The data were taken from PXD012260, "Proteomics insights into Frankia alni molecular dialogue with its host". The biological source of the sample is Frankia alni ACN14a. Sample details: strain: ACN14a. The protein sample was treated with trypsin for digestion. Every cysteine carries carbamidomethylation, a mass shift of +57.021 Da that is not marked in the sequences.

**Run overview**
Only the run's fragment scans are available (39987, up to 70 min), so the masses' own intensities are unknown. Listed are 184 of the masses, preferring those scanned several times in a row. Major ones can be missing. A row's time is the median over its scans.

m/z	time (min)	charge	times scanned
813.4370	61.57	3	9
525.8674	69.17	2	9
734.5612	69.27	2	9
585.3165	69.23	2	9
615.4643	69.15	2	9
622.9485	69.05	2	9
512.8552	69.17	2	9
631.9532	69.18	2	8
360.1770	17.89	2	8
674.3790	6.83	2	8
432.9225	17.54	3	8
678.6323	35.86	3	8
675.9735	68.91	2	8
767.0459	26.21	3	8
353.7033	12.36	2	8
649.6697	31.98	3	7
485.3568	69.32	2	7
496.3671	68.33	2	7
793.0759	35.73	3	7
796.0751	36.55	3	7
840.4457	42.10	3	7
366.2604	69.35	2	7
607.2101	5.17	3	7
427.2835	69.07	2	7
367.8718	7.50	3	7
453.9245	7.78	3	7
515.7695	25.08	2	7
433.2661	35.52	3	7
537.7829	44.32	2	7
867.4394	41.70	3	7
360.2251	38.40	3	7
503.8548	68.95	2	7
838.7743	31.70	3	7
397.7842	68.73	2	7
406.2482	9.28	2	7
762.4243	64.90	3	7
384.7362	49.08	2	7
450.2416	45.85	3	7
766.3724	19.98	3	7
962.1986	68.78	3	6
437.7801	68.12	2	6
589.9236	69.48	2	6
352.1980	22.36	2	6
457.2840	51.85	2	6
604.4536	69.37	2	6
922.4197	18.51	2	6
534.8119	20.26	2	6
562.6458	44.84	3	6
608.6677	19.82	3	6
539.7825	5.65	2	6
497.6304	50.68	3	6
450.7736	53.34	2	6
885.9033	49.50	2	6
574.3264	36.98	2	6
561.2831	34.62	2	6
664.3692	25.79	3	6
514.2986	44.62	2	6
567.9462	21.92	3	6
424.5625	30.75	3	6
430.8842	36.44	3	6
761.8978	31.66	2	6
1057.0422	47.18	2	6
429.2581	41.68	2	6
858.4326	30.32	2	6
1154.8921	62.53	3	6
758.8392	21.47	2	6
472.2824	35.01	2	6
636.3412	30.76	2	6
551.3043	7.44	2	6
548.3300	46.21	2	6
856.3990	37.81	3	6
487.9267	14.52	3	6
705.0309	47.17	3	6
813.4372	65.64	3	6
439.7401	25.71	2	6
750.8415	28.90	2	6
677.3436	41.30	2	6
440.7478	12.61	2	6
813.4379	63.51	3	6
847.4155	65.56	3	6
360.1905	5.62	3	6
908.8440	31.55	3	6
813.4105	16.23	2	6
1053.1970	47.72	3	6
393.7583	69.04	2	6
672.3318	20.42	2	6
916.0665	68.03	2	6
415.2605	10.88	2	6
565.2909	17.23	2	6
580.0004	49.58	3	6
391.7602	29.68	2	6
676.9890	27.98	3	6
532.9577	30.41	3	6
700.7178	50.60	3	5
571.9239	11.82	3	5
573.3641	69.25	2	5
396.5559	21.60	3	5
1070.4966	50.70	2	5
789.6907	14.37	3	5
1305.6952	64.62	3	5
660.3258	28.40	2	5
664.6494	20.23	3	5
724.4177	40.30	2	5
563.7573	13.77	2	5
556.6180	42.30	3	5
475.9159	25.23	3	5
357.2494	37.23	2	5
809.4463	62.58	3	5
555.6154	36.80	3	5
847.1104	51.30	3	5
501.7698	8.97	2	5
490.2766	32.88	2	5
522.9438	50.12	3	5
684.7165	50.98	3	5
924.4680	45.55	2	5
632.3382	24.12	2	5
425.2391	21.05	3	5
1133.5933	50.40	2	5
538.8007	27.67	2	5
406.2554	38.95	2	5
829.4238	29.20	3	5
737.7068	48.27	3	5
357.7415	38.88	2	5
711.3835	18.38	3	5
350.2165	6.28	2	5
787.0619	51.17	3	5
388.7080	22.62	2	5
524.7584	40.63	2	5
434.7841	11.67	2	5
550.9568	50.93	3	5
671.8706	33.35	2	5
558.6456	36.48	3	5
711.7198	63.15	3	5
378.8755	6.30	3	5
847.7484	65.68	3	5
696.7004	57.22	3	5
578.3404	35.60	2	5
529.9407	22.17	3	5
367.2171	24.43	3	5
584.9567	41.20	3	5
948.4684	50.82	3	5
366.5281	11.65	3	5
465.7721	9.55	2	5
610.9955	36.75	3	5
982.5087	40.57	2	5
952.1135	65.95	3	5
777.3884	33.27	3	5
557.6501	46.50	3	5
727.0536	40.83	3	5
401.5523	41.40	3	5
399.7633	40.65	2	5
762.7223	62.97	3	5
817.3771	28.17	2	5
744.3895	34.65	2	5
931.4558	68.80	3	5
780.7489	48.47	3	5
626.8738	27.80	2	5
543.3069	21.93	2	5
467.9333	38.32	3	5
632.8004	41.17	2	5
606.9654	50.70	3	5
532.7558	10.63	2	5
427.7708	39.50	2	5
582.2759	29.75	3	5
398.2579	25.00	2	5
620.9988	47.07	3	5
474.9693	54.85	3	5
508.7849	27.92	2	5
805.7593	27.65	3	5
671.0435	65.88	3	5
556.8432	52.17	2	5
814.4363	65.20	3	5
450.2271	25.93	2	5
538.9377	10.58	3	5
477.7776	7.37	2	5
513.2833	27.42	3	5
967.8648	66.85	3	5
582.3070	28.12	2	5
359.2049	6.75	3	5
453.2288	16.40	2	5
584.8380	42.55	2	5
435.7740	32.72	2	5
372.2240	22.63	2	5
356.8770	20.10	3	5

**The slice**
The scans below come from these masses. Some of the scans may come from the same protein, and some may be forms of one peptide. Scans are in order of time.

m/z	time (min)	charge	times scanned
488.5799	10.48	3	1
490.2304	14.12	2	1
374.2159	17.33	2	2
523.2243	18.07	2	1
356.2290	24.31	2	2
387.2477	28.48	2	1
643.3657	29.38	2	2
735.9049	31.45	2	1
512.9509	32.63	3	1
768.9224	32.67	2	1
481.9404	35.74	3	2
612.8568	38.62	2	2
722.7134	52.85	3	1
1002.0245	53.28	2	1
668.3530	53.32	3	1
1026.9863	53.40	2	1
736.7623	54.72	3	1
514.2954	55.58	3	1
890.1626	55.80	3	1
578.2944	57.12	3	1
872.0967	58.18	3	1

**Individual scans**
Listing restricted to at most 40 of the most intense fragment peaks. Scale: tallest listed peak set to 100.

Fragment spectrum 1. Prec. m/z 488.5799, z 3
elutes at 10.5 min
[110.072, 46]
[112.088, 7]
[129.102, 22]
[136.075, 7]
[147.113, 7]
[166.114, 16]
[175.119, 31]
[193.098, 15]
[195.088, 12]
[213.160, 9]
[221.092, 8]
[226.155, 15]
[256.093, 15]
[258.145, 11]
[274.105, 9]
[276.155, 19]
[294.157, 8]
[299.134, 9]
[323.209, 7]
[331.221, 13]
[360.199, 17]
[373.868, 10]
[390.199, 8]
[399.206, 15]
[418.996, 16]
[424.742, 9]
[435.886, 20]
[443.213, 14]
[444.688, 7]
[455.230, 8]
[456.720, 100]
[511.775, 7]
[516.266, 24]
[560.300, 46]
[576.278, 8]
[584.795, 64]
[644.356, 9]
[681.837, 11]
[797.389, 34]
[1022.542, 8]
Sequences that fit:
  GDTAPPKPSVDHSR - 90%
Source protein: Mycofactocin maturase MftC (pqqE, Q0RJU5)
Fragment annotation:
imm H	110.072
y10²⁺	560.300
y7	797.389
y1	175.119
y3	399.206
b3-H2O	256.093
b3	274.105
y7-H2O²⁺	390.199
y9	1022.542
PPK internal	323.209
y9²⁺	511.775
imm R-NH3	112.088

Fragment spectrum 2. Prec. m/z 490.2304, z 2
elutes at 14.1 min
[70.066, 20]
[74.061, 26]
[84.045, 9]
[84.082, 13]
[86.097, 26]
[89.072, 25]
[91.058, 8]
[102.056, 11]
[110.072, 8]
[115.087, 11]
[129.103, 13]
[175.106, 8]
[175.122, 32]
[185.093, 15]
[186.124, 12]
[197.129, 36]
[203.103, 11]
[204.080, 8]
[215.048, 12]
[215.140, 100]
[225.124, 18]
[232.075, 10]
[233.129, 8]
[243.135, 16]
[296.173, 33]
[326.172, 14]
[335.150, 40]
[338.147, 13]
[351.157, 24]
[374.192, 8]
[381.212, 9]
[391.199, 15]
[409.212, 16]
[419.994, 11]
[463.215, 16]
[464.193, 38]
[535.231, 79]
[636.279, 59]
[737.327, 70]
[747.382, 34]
Sequences that fit:
  ELTTAECR - 99%
Source protein: Mycofactocin maturase MftC (pqqE, Q0RJU5)
Fragment annotation:
a2	215.140
y4	535.231
y6	737.327
y5	636.279
y2	335.150
y3	464.193
y1	175.122
imm L/I	86.097
imm T	74.061
b2-H2O	225.124
b2	243.135
TT-H2O internal	185.093
b3-H2O	326.172
TT internal	203.103
a1	102.056
imm E-H2O	84.045

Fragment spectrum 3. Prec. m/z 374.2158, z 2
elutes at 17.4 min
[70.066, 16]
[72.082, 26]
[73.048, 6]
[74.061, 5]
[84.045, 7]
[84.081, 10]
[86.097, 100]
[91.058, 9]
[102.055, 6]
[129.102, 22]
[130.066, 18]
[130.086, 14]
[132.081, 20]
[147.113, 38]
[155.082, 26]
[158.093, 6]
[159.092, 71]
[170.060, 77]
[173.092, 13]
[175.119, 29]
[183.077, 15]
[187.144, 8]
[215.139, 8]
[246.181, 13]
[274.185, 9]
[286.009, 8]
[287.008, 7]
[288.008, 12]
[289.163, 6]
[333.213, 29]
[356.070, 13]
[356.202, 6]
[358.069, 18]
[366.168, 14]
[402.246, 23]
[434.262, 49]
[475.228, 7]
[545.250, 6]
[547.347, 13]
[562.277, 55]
Sequences that fit:
  EALTSVK - 99%
Source protein: Malate dehydrogenase (NAD-dependent malic enzyme, NAD-ME) (FRAAL5985, Q0RD63)
Fragment annotation:
imm L/I	86.097
y4	434.262
y1	147.113
y3	333.213
imm V	72.082
y1-H2O	129.102
b2-H2O	183.077
y1-NH3	130.086
y2	246.181
y5	547.347
a2	173.092
imm K-NH3	84.081
imm E-H2O	84.045
a1	102.055
imm T	74.061

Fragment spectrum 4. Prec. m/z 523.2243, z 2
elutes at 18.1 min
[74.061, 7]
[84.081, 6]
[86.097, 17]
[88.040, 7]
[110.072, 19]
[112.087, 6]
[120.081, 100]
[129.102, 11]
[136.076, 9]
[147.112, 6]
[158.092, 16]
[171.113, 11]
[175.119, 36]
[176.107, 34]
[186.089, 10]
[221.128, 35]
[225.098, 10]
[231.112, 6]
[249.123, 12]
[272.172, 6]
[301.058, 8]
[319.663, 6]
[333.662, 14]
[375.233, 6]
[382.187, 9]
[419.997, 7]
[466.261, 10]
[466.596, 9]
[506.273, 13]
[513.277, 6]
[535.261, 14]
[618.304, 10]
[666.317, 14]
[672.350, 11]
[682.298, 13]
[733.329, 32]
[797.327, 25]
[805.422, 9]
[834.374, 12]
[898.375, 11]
Sequences that fit:
  FTDM(ox)CTVR - 99%
Source protein: Phosphoribosylformylglycinamidine synthase subunit PurL (purL, Q0RB35)
Fragment annotation:
imm F	120.081
y1	175.119
a2	221.128
y6-CH4SO	733.329
y6	797.327
y1-NH3	158.092
y4	535.261
y5	682.298
y7-CH4SO	834.374
b2	249.123
y7	898.375
y5-CH4SO	618.304
imm D	88.040
imm T	74.061
b2-H2O	231.112
imm R-NH3	112.087
y3	375.233

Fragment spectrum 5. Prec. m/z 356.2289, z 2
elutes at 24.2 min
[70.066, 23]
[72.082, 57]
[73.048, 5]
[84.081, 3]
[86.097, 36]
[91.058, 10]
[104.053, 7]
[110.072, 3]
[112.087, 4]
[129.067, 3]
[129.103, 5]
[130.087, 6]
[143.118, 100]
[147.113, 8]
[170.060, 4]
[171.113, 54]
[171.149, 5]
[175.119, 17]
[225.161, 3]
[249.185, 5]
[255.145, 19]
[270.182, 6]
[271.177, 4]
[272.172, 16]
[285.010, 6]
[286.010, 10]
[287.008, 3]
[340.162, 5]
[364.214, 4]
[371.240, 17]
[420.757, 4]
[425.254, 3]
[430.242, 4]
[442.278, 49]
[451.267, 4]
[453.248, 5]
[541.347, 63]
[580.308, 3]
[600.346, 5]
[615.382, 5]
Sequences that fit:
  AVVAVPR - 99%
Source protein: Phosphoribosylformylglycinamidine synthase subunit PurL (purL, Q0RB35)
Fragment annotation:
a2	143.118
y5	541.347
imm V	72.082
b2	171.113
y4	442.278
imm P	70.066
y2-NH3	255.145
y3	371.240
y1	175.119
y2	272.172
b3	270.182
y5²⁺	271.177
imm R-NH3	112.087
y4-NH3	425.254

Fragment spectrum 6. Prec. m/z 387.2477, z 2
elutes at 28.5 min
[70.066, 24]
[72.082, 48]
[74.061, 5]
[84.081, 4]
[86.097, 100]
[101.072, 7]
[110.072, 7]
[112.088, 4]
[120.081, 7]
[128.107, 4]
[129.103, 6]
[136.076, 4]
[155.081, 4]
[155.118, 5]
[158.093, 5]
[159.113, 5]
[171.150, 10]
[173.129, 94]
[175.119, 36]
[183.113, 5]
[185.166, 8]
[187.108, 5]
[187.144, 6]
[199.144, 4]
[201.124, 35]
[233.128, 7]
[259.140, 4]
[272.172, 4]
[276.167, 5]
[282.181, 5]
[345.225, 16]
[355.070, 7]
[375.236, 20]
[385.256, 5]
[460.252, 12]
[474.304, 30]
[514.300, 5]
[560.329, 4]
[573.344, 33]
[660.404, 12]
Sequences that fit:
  LSVVVTR - 95%
Source protein: Mycofactocin maturase MftC (pqqE, Q0RJU5)
Fragment annotation:
imm L/I	86.097
a2	173.129
imm V	72.082
y1	175.119
b2	201.124
y4	474.304
y3	375.236
y6	660.404
VV-CO internal	171.150
b3-H2O	282.181
y1-NH3	158.093
b2-H2O	183.113
SV internal	187.108
imm T	74.061
SV-CO internal	159.113
y2	276.167
VV internal	199.144
imm R-NH3	112.088
y2-NH3	259.140

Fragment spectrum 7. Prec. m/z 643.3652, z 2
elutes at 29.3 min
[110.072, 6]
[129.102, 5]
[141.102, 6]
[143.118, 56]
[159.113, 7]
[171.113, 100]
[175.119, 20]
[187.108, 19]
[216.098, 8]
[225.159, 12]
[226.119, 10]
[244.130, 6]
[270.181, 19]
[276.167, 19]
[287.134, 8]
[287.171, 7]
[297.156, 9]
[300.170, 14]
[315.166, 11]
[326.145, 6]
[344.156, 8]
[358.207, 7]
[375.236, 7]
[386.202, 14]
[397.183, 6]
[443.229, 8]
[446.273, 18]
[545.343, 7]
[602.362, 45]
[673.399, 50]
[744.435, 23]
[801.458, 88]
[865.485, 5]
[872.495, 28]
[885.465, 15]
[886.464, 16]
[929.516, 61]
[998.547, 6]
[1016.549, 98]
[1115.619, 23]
Sequences that fit:
  AVVSGAGAAGVAVTR - 99%
Source protein: Malate dehydrogenase (NAD-dependent malic enzyme, NAD-ME) (FRAAL5985, Q0RD63)
Fragment annotation:
b2	171.113
y12	1016.549
y9	801.458
y11	929.516
a2	143.118
y7	673.399
y6	602.362
y10	872.495
y8	744.435
y13	1115.619
y1	175.119
VS internal	187.108
b3	270.181
y2	276.167
y4	446.273
VSGA internal	315.166
VSG-H2O internal	226.119
SGA internal	216.098
y5	545.343
VS-CO internal	159.113
y3	375.236
y3-NH3	358.207
VSG internal	244.130
y12-H2O	998.547

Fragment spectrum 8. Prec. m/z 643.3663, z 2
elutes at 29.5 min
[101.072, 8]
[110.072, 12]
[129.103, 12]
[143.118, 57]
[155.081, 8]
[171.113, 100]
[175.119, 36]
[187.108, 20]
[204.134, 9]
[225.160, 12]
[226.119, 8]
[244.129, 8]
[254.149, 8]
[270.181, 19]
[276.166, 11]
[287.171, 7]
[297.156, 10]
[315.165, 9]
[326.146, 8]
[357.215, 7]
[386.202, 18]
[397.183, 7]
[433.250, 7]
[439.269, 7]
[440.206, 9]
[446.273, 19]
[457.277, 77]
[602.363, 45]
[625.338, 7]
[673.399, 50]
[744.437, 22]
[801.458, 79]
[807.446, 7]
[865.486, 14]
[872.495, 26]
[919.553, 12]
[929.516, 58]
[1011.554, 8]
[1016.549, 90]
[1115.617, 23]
Same precursor as scan 7 and at about the same time. Recurring here: that scan's y6, y7, y8, y9, y10, y11, y12 and y13.
Sequences that fit:
  AVVSGAGAAGVAVTR - 99%
Source protein: Malate dehydrogenase (NAD-dependent malic enzyme, NAD-ME) (FRAAL5985, Q0RD63)
Fragment annotation:
b2	171.113
y12	1016.549
y9	801.458
y11	929.516
a2	143.118
y7	673.399
y6	602.363
y1	175.119
y10	872.495
y13	1115.617
y8	744.437
VS internal	187.108
b3	270.181
y4	446.273
y2	276.166
VSGA internal	315.165
VSG internal	244.129
VSG-H2O internal	226.119
b4	357.215

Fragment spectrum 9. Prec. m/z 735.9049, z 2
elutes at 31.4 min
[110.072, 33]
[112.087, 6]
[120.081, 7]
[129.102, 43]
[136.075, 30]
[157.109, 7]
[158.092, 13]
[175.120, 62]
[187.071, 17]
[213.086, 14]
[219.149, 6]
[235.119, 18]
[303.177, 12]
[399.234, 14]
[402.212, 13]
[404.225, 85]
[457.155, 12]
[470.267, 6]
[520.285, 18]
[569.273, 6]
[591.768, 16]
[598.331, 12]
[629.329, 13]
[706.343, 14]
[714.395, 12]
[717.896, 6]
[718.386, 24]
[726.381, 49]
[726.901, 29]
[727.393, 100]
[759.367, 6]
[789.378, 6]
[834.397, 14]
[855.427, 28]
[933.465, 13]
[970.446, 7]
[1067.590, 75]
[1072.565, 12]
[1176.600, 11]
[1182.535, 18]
Sequences that fit:
  RIEAVLAGAADGTAR - 90%
Source protein: Hemerythrin-like domain-containing protein (FRAAL6503, Q0RBQ8)
Fragment annotation:
prec-NH3²⁺	727.393
y4	404.225
b11	1067.590
y1	175.120
prec-H2O²⁺	726.901
AD internal	187.071
b3	399.234
y1-NH3	158.092
y12	1072.565
y1-H2O	157.109
imm R-NH3	112.087
y9	789.378
b4	470.267

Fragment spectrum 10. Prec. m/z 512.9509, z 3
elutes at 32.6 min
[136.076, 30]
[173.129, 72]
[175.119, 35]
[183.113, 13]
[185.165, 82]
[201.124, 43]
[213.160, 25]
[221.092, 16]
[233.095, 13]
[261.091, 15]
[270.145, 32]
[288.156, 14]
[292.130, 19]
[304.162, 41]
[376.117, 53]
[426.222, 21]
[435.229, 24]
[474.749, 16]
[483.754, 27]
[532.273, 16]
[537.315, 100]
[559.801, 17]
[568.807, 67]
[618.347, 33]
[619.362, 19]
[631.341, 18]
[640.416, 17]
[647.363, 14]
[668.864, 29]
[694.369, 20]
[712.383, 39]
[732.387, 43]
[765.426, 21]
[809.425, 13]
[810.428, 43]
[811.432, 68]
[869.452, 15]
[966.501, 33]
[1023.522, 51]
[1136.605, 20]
Sequences that fit:
  ISTVLGPHTVVEER - 99%
Source protein: Hemerythrin-like domain-containing protein (FRAAL6503, Q0RBQ8)
Fragment annotation:
VL-CO internal	185.165
a2	173.129
y10²⁺	568.807
y9	1023.522
y6	732.387
b2	201.124
y2	304.162
y13²⁺	712.383
y1	175.119
y8	966.501
y11²⁺	618.347
STV-H2O internal	270.145
y12²⁺	668.864
y8²⁺	483.754
VL internal	213.160
y7²⁺	435.229
y7-H2O²⁺	426.222
y10	1136.605
y5	631.341
y10-H2O²⁺	559.801
y4	532.273
y8-H2O²⁺	474.749
y7	869.452
STV internal	288.156
b2-H2O	183.113

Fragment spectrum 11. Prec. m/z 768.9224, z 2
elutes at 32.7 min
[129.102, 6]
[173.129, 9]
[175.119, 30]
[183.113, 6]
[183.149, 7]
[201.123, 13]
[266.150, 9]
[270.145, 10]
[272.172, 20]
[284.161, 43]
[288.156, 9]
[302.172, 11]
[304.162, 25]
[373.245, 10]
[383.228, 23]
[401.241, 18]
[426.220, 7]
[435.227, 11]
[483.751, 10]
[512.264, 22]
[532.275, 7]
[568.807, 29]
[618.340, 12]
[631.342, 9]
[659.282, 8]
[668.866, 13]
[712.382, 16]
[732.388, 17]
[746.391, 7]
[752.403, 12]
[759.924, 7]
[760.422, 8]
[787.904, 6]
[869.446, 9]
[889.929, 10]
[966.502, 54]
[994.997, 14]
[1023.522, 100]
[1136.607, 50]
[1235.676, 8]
The same neutral mass as scan 10, in a different charge state and at about the same time. Recurring here: that scan's y8, y8²⁺, y9, y10, y10²⁺, y11²⁺, y12²⁺ and y13²⁺.
Sequences that fit:
  ISTVLGPHTVVEER - 99%
Source protein: Hemerythrin-like domain-containing protein (FRAAL6503, Q0RBQ8)
Fragment annotation:
y9	1023.522
y8	966.502
y10	1136.607
b3-H2O	284.161
y1	175.119
y10²⁺	568.807
y2	304.162
b4-H2O	383.228
y9²⁺	512.264
b4	401.241
y6	732.388
y13²⁺	712.382
y12²⁺	668.866
b2	201.123
y11²⁺	618.340
b3	302.172
y7²⁺	435.227
STV-H2O internal	270.145
a4	373.245
y8²⁺	483.751
STV internal	288.156
y7	869.446
a2	173.129
y5	631.342
y11	1235.676
prec-H2O²⁺ isotope	760.422
y4	532.275
y7-H2O²⁺	426.220
prec-H2O²⁺	759.924
b2-H2O	183.113

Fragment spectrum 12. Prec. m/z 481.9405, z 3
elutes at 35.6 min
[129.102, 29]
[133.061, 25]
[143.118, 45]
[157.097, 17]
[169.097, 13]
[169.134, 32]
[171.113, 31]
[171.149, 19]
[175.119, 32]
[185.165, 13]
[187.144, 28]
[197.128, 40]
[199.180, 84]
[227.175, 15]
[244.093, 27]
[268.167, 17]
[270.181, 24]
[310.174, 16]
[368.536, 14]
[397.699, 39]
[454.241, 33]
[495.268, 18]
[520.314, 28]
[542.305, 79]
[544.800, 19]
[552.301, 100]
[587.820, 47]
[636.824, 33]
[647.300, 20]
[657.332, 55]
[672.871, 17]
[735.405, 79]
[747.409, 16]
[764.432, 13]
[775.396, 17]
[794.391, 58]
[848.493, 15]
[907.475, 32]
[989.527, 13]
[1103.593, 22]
Sequences that fit:
  VGIAPVLHDGPGVGR - 99%
Source protein: Zn-dependent alcohol dehydrogenase (FRAAL4033, Q0RIJ3)
Fragment annotation:
y11²⁺	552.301
y6	542.305
y8	794.391
y7	657.332
y12²⁺	587.820
GI-CO internal	143.118
PV internal	197.128
y8²⁺	397.699
y9²⁺	454.241
y9	907.475
y1	175.119
PV-CO internal	169.134
GI internal	171.113
a2	129.102
b3	270.181
y11	1103.593
b2	157.097
y14²⁺	672.871
APV internal	268.167
AP internal	169.097

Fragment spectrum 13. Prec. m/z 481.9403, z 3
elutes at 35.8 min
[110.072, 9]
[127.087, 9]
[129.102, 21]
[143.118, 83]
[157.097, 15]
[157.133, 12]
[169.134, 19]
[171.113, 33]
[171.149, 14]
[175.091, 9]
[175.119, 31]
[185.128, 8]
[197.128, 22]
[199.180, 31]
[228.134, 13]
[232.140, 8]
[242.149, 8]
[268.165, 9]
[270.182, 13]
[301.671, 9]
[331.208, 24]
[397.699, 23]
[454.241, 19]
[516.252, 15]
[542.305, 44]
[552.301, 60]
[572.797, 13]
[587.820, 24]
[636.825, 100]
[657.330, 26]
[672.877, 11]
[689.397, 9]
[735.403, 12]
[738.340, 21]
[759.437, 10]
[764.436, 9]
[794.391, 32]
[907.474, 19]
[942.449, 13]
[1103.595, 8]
The same precursor as scan 12 and at about the same time. The peaks in common include scan 12's y8, y8²⁺, y9, y9²⁺, y11, y11²⁺, y12²⁺ and y14²⁺.
Sequences that fit:
  VGIAPVLHDGPGVGR - 99%
Source protein: Zn-dependent alcohol dehydrogenase (FRAAL4033, Q0RIJ3)
Fragment annotation:
GI-CO internal	143.118
y11²⁺	552.301
y6	542.305
GI internal	171.113
y8	794.391
y1	175.119
y7	657.330
y12²⁺	587.820
y3	331.208
y8²⁺	397.699
PV internal	197.128
a2	129.102
y9	907.474
PV-CO internal	169.134
y9²⁺	454.241
b2	157.097
b3	270.182
IA-CO internal	157.133
y14²⁺	672.877
APV internal	268.165
imm H	110.072
GIA internal	242.149
y11	1103.595
IA internal	185.128
y2	232.140

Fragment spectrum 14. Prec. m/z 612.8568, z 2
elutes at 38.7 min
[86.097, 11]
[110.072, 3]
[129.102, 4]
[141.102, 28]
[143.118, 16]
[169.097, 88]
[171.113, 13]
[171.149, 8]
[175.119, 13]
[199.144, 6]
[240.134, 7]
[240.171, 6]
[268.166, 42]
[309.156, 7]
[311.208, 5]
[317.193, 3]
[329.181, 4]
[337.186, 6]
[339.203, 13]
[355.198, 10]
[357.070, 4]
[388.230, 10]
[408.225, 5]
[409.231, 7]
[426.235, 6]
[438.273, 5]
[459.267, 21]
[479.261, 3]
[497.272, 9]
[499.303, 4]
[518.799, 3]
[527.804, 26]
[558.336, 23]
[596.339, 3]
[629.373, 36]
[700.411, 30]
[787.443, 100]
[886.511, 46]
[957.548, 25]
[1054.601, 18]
Sequences that fit:
  VAPAVSAAVAAAAR - 99%
Source protein: Malate dehydrogenase (NAD-dependent malic enzyme, NAD-ME) (FRAAL5985, Q0RD63)
Fragment annotation:
y9	787.443
AP internal	169.097
y10	886.511
b3	268.166
y7	629.373
y8	700.411
AP-CO internal	141.102
y12²⁺	527.804
y11	957.548
y6	558.336
y5	459.267
y12	1054.601
a2	143.118
b2	171.113
b4	339.203
y1	175.119
y4	388.230
PAVS internal	355.198
PAVSAA internal	497.272
APA internal	240.134
PAVSA internal	426.235
a3	240.171
a4	311.208
b5	438.273
AVSA internal	329.181
y3	317.193
b7	596.339
y12-H2O²⁺	518.799

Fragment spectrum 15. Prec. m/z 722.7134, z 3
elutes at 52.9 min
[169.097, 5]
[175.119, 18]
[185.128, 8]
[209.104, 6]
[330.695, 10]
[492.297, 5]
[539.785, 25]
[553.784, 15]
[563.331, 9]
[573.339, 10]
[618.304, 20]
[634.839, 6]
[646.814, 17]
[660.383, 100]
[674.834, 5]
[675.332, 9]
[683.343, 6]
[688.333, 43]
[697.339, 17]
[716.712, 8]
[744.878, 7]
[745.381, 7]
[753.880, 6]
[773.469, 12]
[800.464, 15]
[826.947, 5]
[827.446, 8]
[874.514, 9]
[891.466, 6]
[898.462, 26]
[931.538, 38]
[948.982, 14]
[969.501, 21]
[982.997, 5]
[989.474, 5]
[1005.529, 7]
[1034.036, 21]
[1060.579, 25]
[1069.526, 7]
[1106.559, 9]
Sequences that fit:
  VGLDELRDAHEGTLPALFGR - 99%
Source protein: Phosphoribosylformylglycinamidine synthase subunit PurL (purL, Q0RB35)
Fragment annotation:
y6	660.383
b13-H2O²⁺	688.333
y9	931.538
b8	898.462
y10	1060.579
b9	969.501
y19²⁺	1034.036
b11²⁺	618.304
y1	175.119
b13²⁺	697.339
b12²⁺	646.814
b10²⁺	553.784
y17²⁺	948.982
y7	773.469
y6²⁺	330.695
y8	874.514
y5	563.331
b10	1106.559
prec-H2O³⁺	716.712
y15²⁺ isotope	827.446
AL internal	185.128
y18²⁺	1005.529
b14-H2O²⁺ isotope	745.381
b14-H2O²⁺	744.878
b14²⁺	753.880
y16²⁺	891.466
AH internal	209.104
y13-H2O²⁺	683.343
y12²⁺	634.839
y15²⁺	826.947
PA internal	169.097
y4	492.297

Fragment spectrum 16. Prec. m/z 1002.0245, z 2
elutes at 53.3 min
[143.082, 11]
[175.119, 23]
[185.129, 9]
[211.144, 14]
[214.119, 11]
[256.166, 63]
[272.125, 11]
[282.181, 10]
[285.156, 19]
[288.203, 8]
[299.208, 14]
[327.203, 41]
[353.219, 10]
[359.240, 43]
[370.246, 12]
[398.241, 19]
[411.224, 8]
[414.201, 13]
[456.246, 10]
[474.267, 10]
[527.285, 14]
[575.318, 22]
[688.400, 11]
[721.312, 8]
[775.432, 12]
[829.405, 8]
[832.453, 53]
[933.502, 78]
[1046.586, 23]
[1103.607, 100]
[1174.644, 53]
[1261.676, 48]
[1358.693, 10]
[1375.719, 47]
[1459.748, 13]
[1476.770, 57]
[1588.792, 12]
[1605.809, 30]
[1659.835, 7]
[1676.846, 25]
Sequences that fit:
  AALAAETNSAGLTGSITDALR - 99%
Source protein: Malate dehydrogenase (NAD-dependent malic enzyme, NAD-ME) (FRAAL5985, Q0RD63)
Fragment annotation:
y11	1103.607
y9	933.502
b3	256.166
y15	1476.770
y8	832.453
y12	1174.644
y13	1261.676
y14	1375.719
y3	359.240
b4	327.203
y16	1605.809
y17	1676.846
y1	175.119
y10	1046.586
y5	575.318
b5	398.241
a4	299.208
b6	527.285
y15-NH3	1459.748
y7	775.432
a5	370.246
y16-NH3	1588.792
AAE internal	272.125
y6	688.400
b2	143.082
y14-NH3	1358.693
y4	474.267
AL internal	185.129
y2	288.203
b9	829.405

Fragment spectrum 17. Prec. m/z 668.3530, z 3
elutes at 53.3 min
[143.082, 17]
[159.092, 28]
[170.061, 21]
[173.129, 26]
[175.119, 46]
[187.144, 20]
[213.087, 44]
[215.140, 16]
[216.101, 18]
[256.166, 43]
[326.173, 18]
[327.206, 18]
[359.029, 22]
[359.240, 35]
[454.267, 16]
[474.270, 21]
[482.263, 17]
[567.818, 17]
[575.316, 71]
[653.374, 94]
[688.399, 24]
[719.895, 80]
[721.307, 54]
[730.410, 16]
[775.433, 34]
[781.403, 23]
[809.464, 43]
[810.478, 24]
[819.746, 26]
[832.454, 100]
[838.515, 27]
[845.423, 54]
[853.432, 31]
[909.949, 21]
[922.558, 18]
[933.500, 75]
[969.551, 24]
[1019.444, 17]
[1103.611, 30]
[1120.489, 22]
Same neutral mass as scan 16, in a different charge state and at about the same time. The peaks in common include that scan's y3, y4, y5, y6, y7, y8, y9 and y11.
Sequences that fit:
  AALAAETNSAGLTGSITDALR - 99%
Source protein: Malate dehydrogenase (NAD-dependent malic enzyme, NAD-ME) (FRAAL5985, Q0RD63)
Fragment annotation:
y8	832.454
y9	933.500
y5	575.316
y1	175.119
b3	256.166
y3	359.240
y7	775.433
y11	1103.611
y6	688.399
y4	474.270
SAG internal	216.101
b4	327.206
b2	143.082

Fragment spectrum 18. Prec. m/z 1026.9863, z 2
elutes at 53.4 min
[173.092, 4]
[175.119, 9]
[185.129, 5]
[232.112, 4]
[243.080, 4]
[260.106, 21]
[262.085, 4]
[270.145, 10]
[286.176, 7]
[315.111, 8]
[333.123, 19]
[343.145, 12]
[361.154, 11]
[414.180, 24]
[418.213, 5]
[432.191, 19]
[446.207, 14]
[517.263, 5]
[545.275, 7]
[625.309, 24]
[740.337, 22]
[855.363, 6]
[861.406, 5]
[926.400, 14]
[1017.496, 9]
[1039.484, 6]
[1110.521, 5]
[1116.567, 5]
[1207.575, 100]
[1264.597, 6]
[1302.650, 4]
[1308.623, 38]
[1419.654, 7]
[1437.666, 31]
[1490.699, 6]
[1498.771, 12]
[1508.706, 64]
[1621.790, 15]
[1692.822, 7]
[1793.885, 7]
Sequences that fit:
  VCTAIAETPALADDYTWR - 99%
Source protein: Malate dehydrogenase (NAD-dependent malic enzyme, NAD-ME) (FRAAL5985, Q0RD63)
Fragment annotation:
y10	1207.575
y13	1508.706
y11	1308.623
y12	1437.666
y4	625.309
b4-H2O	414.180
y5	740.337
b2	260.106
CTA internal	333.123
b4	432.191
y14	1621.790
CTAI internal	446.207
y7	926.400
b3-H2O	343.145
b3	361.154
TPA internal	270.145
y1	175.119
CTA-H2O internal	315.111
b5	545.275
TAI internal	286.176
y12-H2O	1419.654
y16	1793.885
y15	1692.822
y6	855.363
y8	1039.484
y13-H2O	1490.699
y9	1110.521
AI internal	185.129
TA internal	173.092
CT internal	262.085
a2	232.112

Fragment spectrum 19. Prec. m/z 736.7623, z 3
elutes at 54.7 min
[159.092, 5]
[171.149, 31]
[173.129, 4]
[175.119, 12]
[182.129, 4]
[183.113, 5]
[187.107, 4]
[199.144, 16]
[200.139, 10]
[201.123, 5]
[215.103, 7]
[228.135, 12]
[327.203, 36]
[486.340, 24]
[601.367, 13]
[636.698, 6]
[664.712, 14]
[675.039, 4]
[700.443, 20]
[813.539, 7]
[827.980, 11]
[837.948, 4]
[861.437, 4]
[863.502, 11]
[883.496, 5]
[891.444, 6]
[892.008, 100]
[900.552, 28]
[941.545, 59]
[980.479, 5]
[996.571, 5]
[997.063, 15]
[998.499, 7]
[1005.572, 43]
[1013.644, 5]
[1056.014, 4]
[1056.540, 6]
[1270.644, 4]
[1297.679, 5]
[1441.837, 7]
Sequences that fit:
  VVQVGAGRPETTISIVDLVVR - 99%
Source protein: Zn-dependent alcohol dehydrogenase (FRAAL4033, Q0RIJ3)
Fragment annotation:
y17²⁺	892.008
y18²⁺	941.545
y19²⁺	1005.572
b3	327.203
a2	171.149
y8	900.552
y4	486.340
y6	700.443
b2	199.144
y19-NH3²⁺	997.063
y5	601.367
VQ internal	228.135
y1	175.119
y16²⁺	863.502
y15²⁺	827.980
VQ-CO internal	200.139
y13	1441.837
VD internal	215.103
y17-NH3²⁺	883.496
IS-H2O internal	183.113
y19-H2O²⁺	996.571
IS internal	201.123
y9	1013.644
IS-CO internal	173.129
VD-CO internal	187.107

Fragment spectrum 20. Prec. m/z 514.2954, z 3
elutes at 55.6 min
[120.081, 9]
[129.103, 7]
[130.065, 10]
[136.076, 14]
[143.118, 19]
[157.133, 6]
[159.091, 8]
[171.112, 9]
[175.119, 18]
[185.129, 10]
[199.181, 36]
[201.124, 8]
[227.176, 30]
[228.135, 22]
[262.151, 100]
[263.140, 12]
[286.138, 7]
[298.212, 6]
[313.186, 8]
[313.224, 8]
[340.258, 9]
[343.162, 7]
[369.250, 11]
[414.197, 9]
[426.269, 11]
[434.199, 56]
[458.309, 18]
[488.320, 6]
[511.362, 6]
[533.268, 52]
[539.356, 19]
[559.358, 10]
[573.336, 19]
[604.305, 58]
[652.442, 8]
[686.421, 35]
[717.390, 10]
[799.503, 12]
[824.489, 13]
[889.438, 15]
Sequences that fit:
  ILLAAGIGDIAVGDSR - 99%
Source protein: Malate dehydrogenase (NAD-dependent malic enzyme, NAD-ME) (FRAAL5985, Q0RD63)
Fragment annotation:
y2	262.151
y6	604.305
y4	434.199
y5	533.268
a2	199.181
b2	227.176
b6	539.356
GI-CO internal	143.118
y1	175.119
y9	889.438
b9	824.489
LLAA internal	369.250
LA internal	185.129
y7	717.390
GI internal	171.112
b3	340.258
LAAG internal	313.186
b7	652.442
IGD internal	286.138
GIGD internal	343.162
LA-CO internal	157.133
LLA internal	298.212
a6	511.362
Likely co-fragmented peptide: GGLILDIGLR (2+), giving b3 228.135, y4 458.309, y5 573.336, y6 686.421, y7 799.503

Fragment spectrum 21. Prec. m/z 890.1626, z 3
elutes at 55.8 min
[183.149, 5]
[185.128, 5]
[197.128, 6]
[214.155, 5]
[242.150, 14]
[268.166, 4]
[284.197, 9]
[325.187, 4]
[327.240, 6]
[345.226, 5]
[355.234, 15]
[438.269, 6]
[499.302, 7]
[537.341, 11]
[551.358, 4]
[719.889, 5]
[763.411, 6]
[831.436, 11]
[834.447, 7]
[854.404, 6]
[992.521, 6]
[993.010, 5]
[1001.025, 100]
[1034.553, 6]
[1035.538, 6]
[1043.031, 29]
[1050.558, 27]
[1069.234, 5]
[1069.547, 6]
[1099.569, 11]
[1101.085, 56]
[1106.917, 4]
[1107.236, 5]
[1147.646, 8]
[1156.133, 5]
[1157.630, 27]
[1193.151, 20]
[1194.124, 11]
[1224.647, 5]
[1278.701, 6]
Sequences that fit:
  IGIALTVPLENREDLSLAYTPGVAR - 99%
Source protein: Malate dehydrogenase (NAD-dependent malic enzyme, NAD-ME) (FRAAL5985, Q0RD63)
Fragment annotation:
y18²⁺	1001.025
y20²⁺	1101.085
y19²⁺	1050.558
y21²⁺	1157.630
y22²⁺	1193.151
b4	355.234
GIA internal	242.150
y15²⁺	831.436
b3	284.197
y11	1147.646
y8	834.447
y5	499.302
a4	327.240
y7	763.411
y18-NH3²⁺	992.521
VP internal	197.128
y10	1034.553
IA internal	185.128
y3	345.226
b6-H2O	551.358
PGVA internal	325.187

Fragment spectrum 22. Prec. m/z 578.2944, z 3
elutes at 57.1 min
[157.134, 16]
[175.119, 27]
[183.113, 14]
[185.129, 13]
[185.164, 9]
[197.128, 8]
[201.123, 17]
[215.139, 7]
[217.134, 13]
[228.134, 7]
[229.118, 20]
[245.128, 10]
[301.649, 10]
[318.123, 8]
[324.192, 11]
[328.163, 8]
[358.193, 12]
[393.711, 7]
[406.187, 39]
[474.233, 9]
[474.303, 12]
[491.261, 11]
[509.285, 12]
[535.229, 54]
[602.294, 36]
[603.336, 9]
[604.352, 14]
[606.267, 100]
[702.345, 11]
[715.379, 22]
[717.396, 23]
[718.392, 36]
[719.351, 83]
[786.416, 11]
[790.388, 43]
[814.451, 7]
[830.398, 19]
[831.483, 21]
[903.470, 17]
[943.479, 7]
Sequences that fit:
  LDPFTGAQLALAEACR - 99%
Source protein: Phosphoribosylformylglycinamidine synthase subunit PurL (purL, Q0RB35)
Fragment annotation:
y5	606.267
y6	719.351
y4	535.229
y7	790.388
y3	406.187
PFTGAQ internal	602.294
y1	175.119
b2	229.118
b8	830.398
y8	903.470
a2	201.123
LA-CO internal	157.134
PF-CO internal	217.134
LA internal	185.129
b7	702.345
PF internal	245.128
PFTGA internal	474.233
y2-NH3	318.123

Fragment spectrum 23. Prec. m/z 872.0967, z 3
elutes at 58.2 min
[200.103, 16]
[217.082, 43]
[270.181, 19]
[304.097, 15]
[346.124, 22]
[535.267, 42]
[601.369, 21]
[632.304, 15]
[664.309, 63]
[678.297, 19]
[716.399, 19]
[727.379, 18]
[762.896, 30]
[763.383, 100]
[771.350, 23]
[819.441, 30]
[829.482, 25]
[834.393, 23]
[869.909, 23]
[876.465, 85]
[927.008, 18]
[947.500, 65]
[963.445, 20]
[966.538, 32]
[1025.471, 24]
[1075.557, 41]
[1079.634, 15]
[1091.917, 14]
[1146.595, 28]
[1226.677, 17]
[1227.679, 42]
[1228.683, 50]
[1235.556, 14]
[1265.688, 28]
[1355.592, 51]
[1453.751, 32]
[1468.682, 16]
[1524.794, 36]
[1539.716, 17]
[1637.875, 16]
Sequences that fit:
  DGMLTAAHDLSEGGLAQALVESCLR - 90%
Source protein: Phosphoribosylformylglycinamidine synthase subunit PurL (purL, Q0RB35)
Fragment annotation:
y6	763.383
y7	876.465
y8	947.500
y5	664.309
b14	1355.592
y4	535.267
y9	1075.557
y10	1146.595
b10	1025.471
b18²⁺	869.909
b17²⁺	834.393
b14²⁺	678.297
b16	1539.716
b15	1468.682
AQ internal	200.103
b3	304.097
Likely co-fragmented peptide: TDEETGQTIIAGMGELHLDVLVDR (3+), giving b2 217.082, b3 346.124, y5 601.369, y6 716.399, y7 829.482, y8 966.538, y11 1265.688, y13 1453.751, y14 1524.794, y15 1637.875

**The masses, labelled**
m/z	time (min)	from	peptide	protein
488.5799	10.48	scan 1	GDTAPPKPSVDHSR	pqqE
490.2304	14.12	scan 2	ELTTAECR	pqqE
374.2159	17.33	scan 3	EALTSVK	Malate dehydrogenase (NAD-dependent malic enzyme, NAD-ME) (Q0RD63)
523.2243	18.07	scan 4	FTDM(ox)CTVR	purL
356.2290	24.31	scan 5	AVVAVPR	purL
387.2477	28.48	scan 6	LSVVVTR	pqqE
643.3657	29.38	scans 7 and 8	AVVSGAGAAGVAVTR	Malate dehydrogenase (NAD-dependent malic enzyme, NAD-ME) (Q0RD63)
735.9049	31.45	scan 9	RIEAVLAGAADGTAR	Hemerythrin-like domain-containing protein (Q0RBQ8)
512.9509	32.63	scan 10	ISTVLGPHTVVEER	Hemerythrin-like domain-containing protein (Q0RBQ8)
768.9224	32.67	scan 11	ISTVLGPHTVVEER	Hemerythrin-like domain-containing protein (Q0RBQ8)
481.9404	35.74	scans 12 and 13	VGIAPVLHDGPGVGR	Zn-dependent alcohol dehydrogenase (Q0RIJ3)
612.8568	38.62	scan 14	VAPAVSAAVAAAAR	Malate dehydrogenase (NAD-dependent malic enzyme, NAD-ME) (Q0RD63)
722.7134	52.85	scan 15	VGLDELRDAHEGTLPALFGR	purL
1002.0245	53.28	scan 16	AALAAETNSAGLTGSITDALR	Malate dehydrogenase (NAD-dependent malic enzyme, NAD-ME) (Q0RD63)
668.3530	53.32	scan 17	AALAAETNSAGLTGSITDALR	Malate dehydrogenase (NAD-dependent malic enzyme, NAD-ME) (Q0RD63)
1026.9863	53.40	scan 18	VCTAIAETPALADDYTWR	Malate dehydrogenase (NAD-dependent malic enzyme, NAD-ME) (Q0RD63)
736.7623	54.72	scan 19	VVQVGAGRPETTISIVDLVVR	Zn-dependent alcohol dehydrogenase (Q0RIJ3)
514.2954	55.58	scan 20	ILLAAGIGDIAVGDSR	Malate dehydrogenase (NAD-dependent malic enzyme, NAD-ME) (Q0RD63)
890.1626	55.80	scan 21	IGIALTVPLENREDLSLAYTPGVAR	Malate dehydrogenase (NAD-dependent malic enzyme, NAD-ME) (Q0RD63)
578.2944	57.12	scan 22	LDPFTGAQLALAEACR	purL
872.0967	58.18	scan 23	DGMLTAAHDLSEGGLAQALVESCLR	purL

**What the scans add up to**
- Scans 1, 2 and 6: 3 peptides of Mycofactocin maturase MftC (pqqE, Q0RJU5). These scans cover residues 49-56, 163-169 and 353-366 of its 424 residues.
- Scans 3, 7, 8, 14, 16, 17, 18, 20 and 21: 7 peptides of Malate dehydrogenase (NAD-dependent malic enzyme, NAD-ME) (FRAAL5985, Q0RD63). These scans cover residues 40-82, 209-239, 247-274 and 389-402 of its 409 residues.
- Scans 4, 5, 15, 22 and 23: 5 peptides of Phosphoribosylformylglycinamidine synthase subunit PurL (purL, Q0RB35). These scans cover residues 524-539, 681-705, 732-738, 744-751 and 774-793 of its 795 residues.
- Scans 9, 10 and 11: 2 peptides of Hemerythrin-like domain-containing protein (FRAAL6503, Q0RBQ8). These scans cover residues 49-62 and 85-99 of its 154 residues.
- Scans 12, 13 and 19: 2 peptides of Zn-dependent alcohol dehydrogenase (FRAAL4033, Q0RIJ3). These scans cover residues 90-104 and 238-258 of its 317 residues.